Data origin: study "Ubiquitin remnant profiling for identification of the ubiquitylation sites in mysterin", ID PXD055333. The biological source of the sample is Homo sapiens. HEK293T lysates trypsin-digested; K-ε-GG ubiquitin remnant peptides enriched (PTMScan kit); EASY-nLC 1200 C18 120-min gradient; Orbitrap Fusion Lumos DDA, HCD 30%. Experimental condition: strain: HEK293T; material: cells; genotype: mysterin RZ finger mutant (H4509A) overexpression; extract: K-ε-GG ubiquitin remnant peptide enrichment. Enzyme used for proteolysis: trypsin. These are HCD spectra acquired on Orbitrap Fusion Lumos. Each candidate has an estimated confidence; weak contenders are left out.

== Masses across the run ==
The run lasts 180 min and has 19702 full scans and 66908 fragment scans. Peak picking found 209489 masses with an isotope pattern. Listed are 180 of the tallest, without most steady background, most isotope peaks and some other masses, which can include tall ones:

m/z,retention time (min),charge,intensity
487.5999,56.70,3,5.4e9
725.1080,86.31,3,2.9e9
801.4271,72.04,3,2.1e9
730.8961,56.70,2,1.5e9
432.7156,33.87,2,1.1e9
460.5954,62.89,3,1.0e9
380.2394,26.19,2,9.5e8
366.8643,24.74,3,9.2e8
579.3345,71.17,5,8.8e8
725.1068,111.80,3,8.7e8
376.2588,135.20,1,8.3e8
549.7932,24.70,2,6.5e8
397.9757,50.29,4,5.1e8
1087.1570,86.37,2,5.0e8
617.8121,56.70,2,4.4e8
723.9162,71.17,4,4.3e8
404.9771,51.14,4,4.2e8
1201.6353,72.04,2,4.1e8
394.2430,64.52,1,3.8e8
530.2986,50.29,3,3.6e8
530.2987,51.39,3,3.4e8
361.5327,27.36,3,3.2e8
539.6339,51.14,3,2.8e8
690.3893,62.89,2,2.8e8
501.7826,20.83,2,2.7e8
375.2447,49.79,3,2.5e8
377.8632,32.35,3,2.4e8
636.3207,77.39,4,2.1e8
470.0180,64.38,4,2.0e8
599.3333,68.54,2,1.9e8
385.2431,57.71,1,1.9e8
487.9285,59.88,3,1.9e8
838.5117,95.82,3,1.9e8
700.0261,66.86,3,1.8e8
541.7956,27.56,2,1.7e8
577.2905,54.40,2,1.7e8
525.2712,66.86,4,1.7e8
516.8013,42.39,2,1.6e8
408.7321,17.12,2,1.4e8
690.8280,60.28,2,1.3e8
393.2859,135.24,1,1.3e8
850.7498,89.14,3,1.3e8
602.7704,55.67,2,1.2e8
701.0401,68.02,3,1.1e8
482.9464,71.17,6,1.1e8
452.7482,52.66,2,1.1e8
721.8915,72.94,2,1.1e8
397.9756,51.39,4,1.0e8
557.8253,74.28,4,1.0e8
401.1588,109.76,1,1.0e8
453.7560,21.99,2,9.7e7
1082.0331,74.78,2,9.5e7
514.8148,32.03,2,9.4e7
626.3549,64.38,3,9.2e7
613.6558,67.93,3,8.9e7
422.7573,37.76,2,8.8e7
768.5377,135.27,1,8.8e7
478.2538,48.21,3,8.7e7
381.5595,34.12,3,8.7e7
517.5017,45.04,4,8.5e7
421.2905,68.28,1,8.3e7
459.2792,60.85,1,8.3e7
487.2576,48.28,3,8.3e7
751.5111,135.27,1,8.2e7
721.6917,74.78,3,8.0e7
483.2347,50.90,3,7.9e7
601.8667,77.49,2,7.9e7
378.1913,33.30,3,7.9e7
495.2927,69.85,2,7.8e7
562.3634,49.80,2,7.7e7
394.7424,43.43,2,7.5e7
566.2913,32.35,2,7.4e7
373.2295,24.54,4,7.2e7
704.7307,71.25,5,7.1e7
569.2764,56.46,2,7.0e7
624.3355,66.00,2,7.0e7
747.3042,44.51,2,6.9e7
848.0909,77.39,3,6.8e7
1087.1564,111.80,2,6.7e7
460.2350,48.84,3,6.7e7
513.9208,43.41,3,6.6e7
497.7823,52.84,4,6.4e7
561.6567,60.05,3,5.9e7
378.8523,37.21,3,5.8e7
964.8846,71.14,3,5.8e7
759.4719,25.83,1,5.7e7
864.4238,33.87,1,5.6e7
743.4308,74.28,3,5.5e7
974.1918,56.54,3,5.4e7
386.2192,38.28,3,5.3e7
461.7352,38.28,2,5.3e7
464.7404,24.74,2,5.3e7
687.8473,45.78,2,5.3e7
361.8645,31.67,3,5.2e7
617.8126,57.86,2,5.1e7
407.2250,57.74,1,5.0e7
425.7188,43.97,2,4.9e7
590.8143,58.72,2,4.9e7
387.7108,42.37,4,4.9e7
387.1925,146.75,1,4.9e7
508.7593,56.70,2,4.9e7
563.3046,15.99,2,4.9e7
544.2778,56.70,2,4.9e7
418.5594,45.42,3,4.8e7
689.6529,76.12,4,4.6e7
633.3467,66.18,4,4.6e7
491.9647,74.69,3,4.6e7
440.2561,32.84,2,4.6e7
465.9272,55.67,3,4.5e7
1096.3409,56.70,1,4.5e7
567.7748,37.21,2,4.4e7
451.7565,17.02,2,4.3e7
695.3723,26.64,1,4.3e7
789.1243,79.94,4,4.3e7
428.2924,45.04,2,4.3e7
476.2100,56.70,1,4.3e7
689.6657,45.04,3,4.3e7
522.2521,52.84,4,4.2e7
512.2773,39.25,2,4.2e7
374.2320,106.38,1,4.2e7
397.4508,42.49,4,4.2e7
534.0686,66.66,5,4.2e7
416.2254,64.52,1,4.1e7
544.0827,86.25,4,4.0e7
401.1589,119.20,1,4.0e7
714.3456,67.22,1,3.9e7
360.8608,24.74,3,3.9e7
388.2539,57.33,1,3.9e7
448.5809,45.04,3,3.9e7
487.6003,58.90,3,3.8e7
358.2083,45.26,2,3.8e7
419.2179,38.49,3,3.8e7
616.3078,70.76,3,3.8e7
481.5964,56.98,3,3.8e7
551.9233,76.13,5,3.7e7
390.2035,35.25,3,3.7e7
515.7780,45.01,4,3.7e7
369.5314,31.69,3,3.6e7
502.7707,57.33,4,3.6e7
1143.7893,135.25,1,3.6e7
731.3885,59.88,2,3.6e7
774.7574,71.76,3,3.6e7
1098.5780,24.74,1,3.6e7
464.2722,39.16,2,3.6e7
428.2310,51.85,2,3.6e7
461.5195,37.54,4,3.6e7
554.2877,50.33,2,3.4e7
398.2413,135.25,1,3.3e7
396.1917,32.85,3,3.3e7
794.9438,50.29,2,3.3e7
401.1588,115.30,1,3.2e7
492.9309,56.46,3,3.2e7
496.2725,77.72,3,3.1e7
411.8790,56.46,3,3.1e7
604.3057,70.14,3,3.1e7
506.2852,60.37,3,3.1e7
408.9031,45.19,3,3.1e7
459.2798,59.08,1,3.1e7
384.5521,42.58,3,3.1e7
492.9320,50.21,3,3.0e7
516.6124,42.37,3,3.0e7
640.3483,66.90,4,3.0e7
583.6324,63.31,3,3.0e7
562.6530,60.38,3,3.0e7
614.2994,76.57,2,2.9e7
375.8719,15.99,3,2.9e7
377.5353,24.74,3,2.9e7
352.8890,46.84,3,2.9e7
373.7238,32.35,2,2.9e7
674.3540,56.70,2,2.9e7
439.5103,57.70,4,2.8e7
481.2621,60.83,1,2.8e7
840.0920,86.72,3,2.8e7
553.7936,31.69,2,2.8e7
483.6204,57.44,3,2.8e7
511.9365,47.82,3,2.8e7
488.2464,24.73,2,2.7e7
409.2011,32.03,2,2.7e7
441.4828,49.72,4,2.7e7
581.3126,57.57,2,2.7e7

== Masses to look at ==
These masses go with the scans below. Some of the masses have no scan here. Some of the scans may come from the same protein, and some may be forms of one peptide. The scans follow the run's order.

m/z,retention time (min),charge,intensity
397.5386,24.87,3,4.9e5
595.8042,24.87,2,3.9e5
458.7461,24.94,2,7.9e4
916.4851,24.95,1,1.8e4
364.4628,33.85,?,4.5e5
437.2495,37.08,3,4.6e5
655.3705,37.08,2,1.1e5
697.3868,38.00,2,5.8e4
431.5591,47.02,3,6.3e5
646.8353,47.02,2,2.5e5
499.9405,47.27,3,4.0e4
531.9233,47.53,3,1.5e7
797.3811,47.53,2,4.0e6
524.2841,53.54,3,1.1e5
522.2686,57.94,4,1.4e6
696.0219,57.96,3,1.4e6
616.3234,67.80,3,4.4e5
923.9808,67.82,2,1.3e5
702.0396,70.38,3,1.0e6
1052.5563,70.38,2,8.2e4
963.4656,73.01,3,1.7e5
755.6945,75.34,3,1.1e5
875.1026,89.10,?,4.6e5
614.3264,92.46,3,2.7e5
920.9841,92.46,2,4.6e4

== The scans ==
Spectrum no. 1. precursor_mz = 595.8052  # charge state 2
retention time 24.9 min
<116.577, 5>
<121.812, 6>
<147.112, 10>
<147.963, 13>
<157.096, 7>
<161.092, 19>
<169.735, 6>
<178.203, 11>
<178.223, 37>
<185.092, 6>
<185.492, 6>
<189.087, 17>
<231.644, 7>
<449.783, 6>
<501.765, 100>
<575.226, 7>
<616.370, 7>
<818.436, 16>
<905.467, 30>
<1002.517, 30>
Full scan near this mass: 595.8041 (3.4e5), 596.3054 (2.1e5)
What each peak is: 501.765 = y8²⁺; 1002.517 = y8; 905.467 = y7; 161.092 = a2; 189.087 = b2; 818.436 = y6; 147.112 = y1; 616.370 = y4; 157.096 = SP-CO internal; 575.226 = b6; 185.092 = SP internal
Suggested sequence: TSPSSDK(gg)VQK
Confidence: probable, 95%

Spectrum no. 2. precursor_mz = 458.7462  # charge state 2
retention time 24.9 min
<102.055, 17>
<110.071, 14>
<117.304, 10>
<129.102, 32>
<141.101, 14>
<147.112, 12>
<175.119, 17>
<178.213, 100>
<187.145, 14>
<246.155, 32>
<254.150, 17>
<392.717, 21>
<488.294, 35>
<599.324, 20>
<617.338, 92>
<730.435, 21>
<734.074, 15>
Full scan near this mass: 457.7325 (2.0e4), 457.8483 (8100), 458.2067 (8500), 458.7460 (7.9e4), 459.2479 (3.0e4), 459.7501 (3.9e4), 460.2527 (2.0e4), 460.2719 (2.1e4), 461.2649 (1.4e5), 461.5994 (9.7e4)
What each peak is: 617.338 = y4; 488.294 = y3; 246.155 = y2; 599.324 = y4-H2O; 175.119 = y1; 102.055 = a1
Suggested sequence: EGIEK(gg)AR
Confidence: confident, 99%

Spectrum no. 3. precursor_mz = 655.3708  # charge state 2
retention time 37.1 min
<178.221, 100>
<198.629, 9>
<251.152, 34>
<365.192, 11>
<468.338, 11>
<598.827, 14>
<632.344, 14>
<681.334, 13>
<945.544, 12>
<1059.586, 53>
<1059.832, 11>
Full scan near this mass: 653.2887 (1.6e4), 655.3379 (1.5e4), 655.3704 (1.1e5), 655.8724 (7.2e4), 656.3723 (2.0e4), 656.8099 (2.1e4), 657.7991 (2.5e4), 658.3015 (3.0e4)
What each peak is: 1059.586 = y9; 251.152 = b2; 598.827 = y10²⁺; 632.344 = y5; 945.544 = y8; 365.192 = b3
Suggested sequence: LHNSLIGTK(gg)GR
Confidence: probable, 90%

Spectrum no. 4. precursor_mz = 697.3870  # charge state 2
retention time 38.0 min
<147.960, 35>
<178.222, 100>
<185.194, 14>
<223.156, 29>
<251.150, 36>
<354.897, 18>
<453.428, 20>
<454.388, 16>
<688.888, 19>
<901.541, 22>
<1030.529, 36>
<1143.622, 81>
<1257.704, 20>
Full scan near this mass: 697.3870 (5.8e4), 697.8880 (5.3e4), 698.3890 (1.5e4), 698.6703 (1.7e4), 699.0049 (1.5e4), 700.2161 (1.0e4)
What each peak is: 1143.622 = y10; 1030.529 = y9; 251.150 = b2; 223.156 = a2
Suggested sequence: HLIGK(gg)SGANINR
Confidence: possible, 60%
Lower-ranked matches: anything else (possible, 40%)

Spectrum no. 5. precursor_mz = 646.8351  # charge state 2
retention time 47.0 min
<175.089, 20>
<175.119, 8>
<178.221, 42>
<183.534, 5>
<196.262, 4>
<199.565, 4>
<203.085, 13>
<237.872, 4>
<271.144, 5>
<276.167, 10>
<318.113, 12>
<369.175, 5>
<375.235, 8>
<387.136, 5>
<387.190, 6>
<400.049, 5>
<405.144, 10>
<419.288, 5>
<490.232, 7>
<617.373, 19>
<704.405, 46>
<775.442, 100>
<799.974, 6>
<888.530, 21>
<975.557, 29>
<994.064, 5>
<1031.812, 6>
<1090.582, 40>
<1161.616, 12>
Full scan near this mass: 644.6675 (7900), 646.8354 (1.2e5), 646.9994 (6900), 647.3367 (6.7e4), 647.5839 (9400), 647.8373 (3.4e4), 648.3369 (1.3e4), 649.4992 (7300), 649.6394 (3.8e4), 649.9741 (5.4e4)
What each peak is: 775.442 = y6; 704.405 = y5; 1090.582 = y9; 975.557 = y8; 888.530 = y7; 175.089 = a2; 617.373 = y4; 203.085 = b2; 1161.616 = y10; 318.113 = b3; 405.144 = b4; 276.167 = y2; 375.235 = y3; 175.119 = y1; 387.190 = ADSL internal; 387.136 = b4-H2O
Suggested sequence: MADSLASK(gg)VTR
Confidence: confident, 99%

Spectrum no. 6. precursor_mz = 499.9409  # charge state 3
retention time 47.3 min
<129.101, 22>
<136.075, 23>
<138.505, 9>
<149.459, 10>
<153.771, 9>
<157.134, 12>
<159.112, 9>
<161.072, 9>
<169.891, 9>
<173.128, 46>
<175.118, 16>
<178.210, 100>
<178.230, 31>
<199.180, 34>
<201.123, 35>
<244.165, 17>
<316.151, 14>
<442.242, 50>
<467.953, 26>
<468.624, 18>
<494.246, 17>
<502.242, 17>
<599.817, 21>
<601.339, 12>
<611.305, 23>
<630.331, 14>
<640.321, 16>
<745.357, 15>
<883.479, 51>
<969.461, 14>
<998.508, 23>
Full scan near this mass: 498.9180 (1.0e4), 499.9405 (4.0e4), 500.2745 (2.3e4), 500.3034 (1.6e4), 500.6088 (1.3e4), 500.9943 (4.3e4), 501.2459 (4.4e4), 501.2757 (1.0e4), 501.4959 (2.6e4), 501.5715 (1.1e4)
What each peak is: 883.479 = y6; 442.242 = y6²⁺; 173.128 = a2; 201.123 = b2; 136.075 = imm(Y); 998.508 = y7; 129.101 = y1-H2O; 599.817 = y9²⁺; 244.165 = y2; 640.321 = PK(gg)YH internal; 316.151 = TVD internal
Suggested sequence: LSVTVDPK(gg)YHPK
Confidence: probable, 90%

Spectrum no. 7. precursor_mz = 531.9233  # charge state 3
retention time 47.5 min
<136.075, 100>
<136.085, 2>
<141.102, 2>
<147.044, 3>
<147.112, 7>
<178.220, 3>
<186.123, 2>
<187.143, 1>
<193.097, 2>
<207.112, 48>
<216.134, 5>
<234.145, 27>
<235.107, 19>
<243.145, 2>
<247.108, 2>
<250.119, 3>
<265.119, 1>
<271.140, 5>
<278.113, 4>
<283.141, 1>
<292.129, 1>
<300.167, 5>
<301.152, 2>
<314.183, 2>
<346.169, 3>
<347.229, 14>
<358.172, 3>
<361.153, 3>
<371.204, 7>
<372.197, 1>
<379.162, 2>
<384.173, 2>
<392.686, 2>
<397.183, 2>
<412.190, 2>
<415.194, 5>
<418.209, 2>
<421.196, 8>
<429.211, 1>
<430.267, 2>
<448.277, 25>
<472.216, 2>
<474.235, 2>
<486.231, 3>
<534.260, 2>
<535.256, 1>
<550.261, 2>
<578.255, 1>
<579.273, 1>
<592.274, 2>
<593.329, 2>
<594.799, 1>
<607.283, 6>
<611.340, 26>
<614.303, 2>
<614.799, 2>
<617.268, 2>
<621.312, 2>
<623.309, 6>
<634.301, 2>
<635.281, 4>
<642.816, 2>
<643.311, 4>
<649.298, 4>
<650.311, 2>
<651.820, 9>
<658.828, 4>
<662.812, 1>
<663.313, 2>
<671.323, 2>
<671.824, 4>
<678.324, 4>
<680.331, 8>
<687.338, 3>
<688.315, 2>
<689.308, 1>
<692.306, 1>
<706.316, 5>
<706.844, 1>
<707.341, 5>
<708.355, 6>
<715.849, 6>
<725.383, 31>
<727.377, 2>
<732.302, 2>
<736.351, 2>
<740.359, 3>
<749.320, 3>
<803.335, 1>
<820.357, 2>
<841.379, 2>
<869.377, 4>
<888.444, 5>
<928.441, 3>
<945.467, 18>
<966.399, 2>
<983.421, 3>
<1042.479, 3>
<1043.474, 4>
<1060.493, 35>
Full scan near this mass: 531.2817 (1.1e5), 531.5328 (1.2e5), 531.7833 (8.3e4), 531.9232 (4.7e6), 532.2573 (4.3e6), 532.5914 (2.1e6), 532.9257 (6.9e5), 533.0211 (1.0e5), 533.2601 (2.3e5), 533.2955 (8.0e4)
What each peak is: 136.075 = imm(Y); 207.112 = a2; 1060.493 = y9; 725.383 = y6; 234.145 = y2; 611.340 = y5; 448.277 = y4; 235.107 = b2; 945.467 = y8; 347.229 = y3; 651.820 = y10²⁺; 680.331 = y11²⁺; 371.204 = AGK(gg) internal; 147.112 = y1; 715.849 = y12²⁺; 708.355 = y6-NH3; 300.167 = GK(gg) internal; 888.444 = y7; 706.316 = b6; 415.194 = GK(gg)D internal; 707.341 = y12-NH3²⁺; 216.134 = y2-H2O; 869.377 = b7; 671.824 = y11-NH3²⁺; 1043.474 = y9-NH3; 278.113 = YN internal; 678.324 = a6; 643.311 = y10-NH3²⁺; 649.298 = b5; 983.421 = b8; 1042.479 = y9-H2O; 250.119 = YN-CO internal; 361.153 = NYT-H2O internal; 486.231 = AGK(gg)D internal; 358.172 = K(gg)D internal; 928.441 = y8-NH3; 593.329 = y5-H2O; 966.399 = b8-NH3; 671.323 = y11-H2O²⁺; 642.816 = y10-H2O²⁺; 472.216 = GK(gg)DG internal; 841.379 = a7; 247.108 = YT-H2O internal; 430.267 = y4-H2O; 379.162 = NYT internal; 706.844 = y12-H2O²⁺; 292.129 = b3; 578.255 = K(gg)DGY internal; 265.119 = YT internal
Suggested sequence: YAGK(gg)DGYNYTLSK
Confidence: confident, 99%

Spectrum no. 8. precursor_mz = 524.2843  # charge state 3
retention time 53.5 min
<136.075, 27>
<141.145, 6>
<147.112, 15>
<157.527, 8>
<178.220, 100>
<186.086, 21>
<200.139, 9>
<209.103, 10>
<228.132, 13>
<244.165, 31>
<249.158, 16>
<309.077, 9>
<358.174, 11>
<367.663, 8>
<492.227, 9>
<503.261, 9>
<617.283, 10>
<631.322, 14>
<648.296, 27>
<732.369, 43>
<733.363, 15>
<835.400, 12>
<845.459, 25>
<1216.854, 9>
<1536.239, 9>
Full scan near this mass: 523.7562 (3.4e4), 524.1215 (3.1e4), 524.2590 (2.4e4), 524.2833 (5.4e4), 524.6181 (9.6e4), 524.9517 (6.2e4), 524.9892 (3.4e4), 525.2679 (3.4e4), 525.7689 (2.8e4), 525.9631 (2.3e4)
What each peak is: 732.369 = y6; 244.165 = y2; 845.459 = y7; 186.086 = b2; 147.112 = y1; 631.322 = y5; 358.174 = y3-NH3; 503.261 = y4
Suggested sequence: GQNLAK(gg)ITQQMPK
Confidence: confident, 99%

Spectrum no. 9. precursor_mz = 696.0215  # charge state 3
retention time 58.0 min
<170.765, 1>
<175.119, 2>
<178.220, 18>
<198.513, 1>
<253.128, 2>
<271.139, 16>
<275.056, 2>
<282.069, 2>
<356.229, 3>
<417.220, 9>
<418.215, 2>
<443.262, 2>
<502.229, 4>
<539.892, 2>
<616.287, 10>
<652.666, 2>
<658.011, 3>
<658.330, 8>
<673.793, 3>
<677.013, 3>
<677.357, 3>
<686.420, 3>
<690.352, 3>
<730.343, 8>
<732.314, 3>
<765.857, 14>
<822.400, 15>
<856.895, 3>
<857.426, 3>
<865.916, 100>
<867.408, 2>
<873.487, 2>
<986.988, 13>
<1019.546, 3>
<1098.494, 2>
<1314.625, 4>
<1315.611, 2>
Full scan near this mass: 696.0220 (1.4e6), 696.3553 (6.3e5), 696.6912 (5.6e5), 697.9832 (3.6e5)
What each peak is: 865.916 = y15²⁺; 822.400 = y14²⁺; 765.857 = y13²⁺; 986.988 = y16²⁺; 616.287 = y10²⁺; 417.220 = y3; 658.330 = y16³⁺; 730.343 = y12²⁺; 502.229 = y8²⁺; 356.229 = b2; 673.793 = y11²⁺; 732.314 = y6; 690.352 = precursor-NH3³⁺; 443.262 = b3; 175.119 = y1
Suggested sequence: LK(gg)SLALDIDRDAEDQNR
Confidence: confident, 99%

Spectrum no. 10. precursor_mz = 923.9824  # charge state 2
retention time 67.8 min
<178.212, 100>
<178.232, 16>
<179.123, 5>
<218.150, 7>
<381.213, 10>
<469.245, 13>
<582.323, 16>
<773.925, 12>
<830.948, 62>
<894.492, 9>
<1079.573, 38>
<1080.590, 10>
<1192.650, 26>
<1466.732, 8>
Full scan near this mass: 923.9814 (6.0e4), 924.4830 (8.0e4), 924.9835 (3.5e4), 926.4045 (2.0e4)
What each peak is: 830.948 = y14²⁺; 1079.573 = y10; 1192.650 = y11; 582.323 = PEK(gg)L internal; 381.213 = y3; 894.492 = y8; 218.150 = y2
Suggested sequence: GEPEK(gg)LGQALTEVYAK
Confidence: probable, 90%

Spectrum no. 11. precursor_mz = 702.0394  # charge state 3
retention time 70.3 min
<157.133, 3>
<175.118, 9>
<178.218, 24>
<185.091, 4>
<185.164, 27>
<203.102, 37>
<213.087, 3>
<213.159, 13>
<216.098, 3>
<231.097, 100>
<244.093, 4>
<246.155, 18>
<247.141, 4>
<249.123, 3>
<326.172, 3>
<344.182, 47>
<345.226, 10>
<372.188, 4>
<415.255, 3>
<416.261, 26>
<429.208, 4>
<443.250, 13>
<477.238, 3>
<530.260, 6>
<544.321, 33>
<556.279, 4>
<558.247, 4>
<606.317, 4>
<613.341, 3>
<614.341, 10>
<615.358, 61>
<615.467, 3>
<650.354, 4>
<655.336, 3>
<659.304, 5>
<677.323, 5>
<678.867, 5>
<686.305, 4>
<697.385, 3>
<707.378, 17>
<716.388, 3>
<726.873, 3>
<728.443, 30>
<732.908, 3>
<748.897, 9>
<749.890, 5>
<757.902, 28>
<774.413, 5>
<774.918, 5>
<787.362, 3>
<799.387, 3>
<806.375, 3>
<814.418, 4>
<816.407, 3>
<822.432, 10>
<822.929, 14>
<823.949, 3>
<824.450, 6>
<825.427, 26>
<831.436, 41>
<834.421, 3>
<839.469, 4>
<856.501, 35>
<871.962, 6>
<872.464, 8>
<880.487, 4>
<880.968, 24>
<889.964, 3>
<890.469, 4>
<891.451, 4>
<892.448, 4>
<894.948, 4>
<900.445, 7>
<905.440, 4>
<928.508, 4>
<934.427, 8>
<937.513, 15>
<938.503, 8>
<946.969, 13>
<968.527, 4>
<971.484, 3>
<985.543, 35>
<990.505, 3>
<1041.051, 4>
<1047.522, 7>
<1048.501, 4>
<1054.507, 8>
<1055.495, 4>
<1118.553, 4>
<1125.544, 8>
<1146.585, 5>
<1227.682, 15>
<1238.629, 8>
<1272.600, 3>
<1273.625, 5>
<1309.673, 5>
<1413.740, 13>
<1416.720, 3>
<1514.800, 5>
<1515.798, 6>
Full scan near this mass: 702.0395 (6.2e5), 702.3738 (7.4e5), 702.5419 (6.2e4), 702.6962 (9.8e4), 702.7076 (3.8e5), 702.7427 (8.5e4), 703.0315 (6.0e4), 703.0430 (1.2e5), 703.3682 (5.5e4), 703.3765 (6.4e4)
What each peak is: 231.097 = b2; 615.358 = y6; 344.182 = b3; 831.436 = y14²⁺; 203.102 = a2; 856.501 = y8; 985.543 = y9; 544.321 = y5; 728.443 = y7; 757.902 = y13²⁺; 185.164 = IV-CO internal; 416.261 = y4; 880.968 = y15²⁺; 246.155 = y2; 707.378 = y12²⁺; 937.513 = y16²⁺; 1227.682 = y10; 822.929 = y14-NH3²⁺; 1413.740 = y12; 443.250 = b4; 213.159 = IV internal; 614.341 = y10²⁺; 822.432 = y14-H2O²⁺; 345.226 = y3; 748.897 = y13-H2O²⁺; 175.118 = y1; 872.464 = y15-NH3²⁺; 871.962 = y15-H2O²⁺; 1515.798 = y13 13C; 530.260 = TGEK(gg) internal; 1514.800 = y13; 678.867 = y11²⁺; 968.527 = y9-NH3; 372.188 = EK(gg) internal; 429.208 = GEK(gg) internal; 839.469 = y8-NH3; 928.508 = y16-H2O²⁺; 249.123 = FT internal; 415.255 = a4; 326.172 = b3-H2O; 213.087 = b2-H2O
Suggested sequence: TEIVFTGEK(gg)EQLAQAVAR
Confidence: confident, 99%

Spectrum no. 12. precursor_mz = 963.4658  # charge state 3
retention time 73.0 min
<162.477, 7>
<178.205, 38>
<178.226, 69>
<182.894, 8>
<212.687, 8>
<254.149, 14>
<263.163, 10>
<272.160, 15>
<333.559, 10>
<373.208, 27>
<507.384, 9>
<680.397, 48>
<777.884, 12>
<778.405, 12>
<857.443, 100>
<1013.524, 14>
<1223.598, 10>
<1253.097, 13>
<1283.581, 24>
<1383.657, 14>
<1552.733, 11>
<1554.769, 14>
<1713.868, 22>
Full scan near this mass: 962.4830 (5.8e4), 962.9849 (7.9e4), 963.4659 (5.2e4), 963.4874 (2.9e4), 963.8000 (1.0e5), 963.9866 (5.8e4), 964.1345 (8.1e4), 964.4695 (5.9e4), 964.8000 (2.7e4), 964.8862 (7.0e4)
What each peak is: 857.443 = y14²⁺; 680.397 = y6; 373.208 = y3; 1713.868 = y14; 272.160 = b3; 254.149 = b3-H2O; 1013.524 = y9
Suggested sequence: VATLNSEEESDPPTYK(gg)DAFPPLPEK
Confidence: possible, 60%
Lower-ranked matches: anything else (possible, 40%)

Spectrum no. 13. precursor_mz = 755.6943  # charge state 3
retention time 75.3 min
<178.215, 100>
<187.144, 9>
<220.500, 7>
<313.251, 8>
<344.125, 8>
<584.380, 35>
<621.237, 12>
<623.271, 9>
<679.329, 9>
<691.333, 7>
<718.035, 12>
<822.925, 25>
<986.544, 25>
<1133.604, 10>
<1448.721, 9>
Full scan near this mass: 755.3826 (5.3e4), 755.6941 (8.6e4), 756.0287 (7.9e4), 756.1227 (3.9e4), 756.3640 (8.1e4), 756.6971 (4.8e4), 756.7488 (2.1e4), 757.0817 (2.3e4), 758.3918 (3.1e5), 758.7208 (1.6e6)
What each peak is: 584.380 = y5; 986.544 = y7; 822.925 = y13²⁺; 621.237 = b5; 1133.604 = y8; 1448.721 = y11; 344.125 = PMD internal
Suggested sequence: NPMDYPVEDAFC(cam)K(gg)PQLVK
Confidence: probable, 90%

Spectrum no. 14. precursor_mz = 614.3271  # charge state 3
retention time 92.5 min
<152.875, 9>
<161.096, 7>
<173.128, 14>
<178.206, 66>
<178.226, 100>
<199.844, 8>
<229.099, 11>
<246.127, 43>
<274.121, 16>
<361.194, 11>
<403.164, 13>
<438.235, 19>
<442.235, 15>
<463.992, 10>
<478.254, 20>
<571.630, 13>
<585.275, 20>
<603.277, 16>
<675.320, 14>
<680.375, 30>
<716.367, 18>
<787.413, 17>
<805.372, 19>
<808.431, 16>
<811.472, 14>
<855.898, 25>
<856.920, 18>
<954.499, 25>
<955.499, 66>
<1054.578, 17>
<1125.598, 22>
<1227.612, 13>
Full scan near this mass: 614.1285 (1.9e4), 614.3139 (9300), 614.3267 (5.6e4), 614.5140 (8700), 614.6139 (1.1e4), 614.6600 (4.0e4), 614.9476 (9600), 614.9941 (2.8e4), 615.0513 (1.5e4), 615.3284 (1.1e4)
What each peak is: 955.499 = y7; 246.127 = a2; 680.375 = y5; 1125.598 = y9; 478.254 = y7²⁺; 585.275 = b5-H2O; 438.235 = y4; 716.367 = b6; 787.413 = b7; 1054.578 = y8; 603.277 = b5; 808.431 = y6; 274.121 = b2; 403.164 = b3
Suggested sequence: C(cam)IESLIAVFQK(gg)YAGK
Confidence: confident, 99%

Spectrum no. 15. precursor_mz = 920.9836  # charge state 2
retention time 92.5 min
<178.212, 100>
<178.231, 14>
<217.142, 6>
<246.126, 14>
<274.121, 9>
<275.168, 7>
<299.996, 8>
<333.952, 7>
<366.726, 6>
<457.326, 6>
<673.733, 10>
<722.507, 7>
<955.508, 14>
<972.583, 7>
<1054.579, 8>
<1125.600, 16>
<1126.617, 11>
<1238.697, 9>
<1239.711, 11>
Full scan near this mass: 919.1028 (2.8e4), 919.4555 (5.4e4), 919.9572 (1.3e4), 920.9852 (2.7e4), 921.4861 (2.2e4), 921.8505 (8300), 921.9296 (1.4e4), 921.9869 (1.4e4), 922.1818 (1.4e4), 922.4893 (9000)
Same neutral mass as scan 14, at another charge and at about the same time. Shared peaks include scan 14's b2, y7, y8 and y9.
What each peak is: 1125.600 = y9; 955.508 = y7; 246.126 = a2; 1239.711 = y10 13C; 274.121 = b2; 1238.697 = y10; 1054.579 = y8; 275.168 = y3
Suggested sequence: C(cam)IESLIAVFQK(gg)YAGK
Confidence: probable, 85%
Lower-ranked matches: anything else (unlikely, 15%)

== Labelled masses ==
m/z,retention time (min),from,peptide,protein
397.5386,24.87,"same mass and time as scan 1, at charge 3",TSPSSDK(gg)VQK,GGCX
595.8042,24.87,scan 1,TSPSSDK(gg)VQK,GGCX
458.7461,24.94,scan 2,EGIEK(gg)AR,HDLBP
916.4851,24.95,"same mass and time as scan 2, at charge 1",EGIEK(gg)AR,HDLBP
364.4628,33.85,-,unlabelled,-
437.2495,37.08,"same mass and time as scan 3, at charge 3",LHNSLIGTK(gg)GR,HDLBP
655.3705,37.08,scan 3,LHNSLIGTK(gg)GR,HDLBP
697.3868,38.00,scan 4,HLIGK(gg)SGANINR (uncertain),"HDLBP, if the peptide is right"
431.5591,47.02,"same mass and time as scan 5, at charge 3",MADSLASK(gg)VTR,BET1L
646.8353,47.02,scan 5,MADSLASK(gg)VTR,BET1L
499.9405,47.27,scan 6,LSVTVDPK(gg)YHPK,HDLBP
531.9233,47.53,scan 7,YAGK(gg)DGYNYTLSK,S100A11
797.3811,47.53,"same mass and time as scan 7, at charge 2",YAGK(gg)DGYNYTLSK,S100A11
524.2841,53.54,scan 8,GQNLAK(gg)ITQQMPK,HDLBP
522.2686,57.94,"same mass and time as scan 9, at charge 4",LK(gg)SLALDIDRDAEDQNR,BET1L
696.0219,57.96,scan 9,LK(gg)SLALDIDRDAEDQNR,BET1L
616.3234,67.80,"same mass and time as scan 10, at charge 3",GEPEK(gg)LGQALTEVYAK,HDLBP
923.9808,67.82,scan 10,GEPEK(gg)LGQALTEVYAK,HDLBP
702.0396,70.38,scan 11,TEIVFTGEK(gg)EQLAQAVAR,HDLBP
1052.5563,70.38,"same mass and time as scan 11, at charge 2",TEIVFTGEK(gg)EQLAQAVAR,HDLBP
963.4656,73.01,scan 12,VATLNSEEESDPPTYK(gg)DAFPPLPEK (uncertain),"HDLBP, if the peptide is right"
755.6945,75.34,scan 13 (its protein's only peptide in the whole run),NPMDYPVEDAFC(cam)K(gg)PQLVK,GPRC5A (rests on one peptide)
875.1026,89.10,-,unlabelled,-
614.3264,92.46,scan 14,C(cam)IESLIAVFQK(gg)YAGK,S100A11
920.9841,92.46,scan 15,C(cam)IESLIAVFQK(gg)YAGK,S100A11

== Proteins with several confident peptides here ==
- Scans 2, 3, 6, 8, 10 and 11: 6 peptides of Vigilin (HDLBP, Q00341). These scans cover residues 203-209, 266-283, 345-360, 384-396, 664-674 and 1055-1066 of its 1268 residues. Scans 4 and 12 may belong here too.
- Scans 5 and 9: 2 peptides of BET1-like protein (BET1L, Q9NYM9). These scans cover residues 24-51 of its 111 residues.
- Scans 7, 14 and 15: 2 peptides of Protein S100-A11 (S100A11, P31949). These scans cover residues 13-36 of its 105 residues.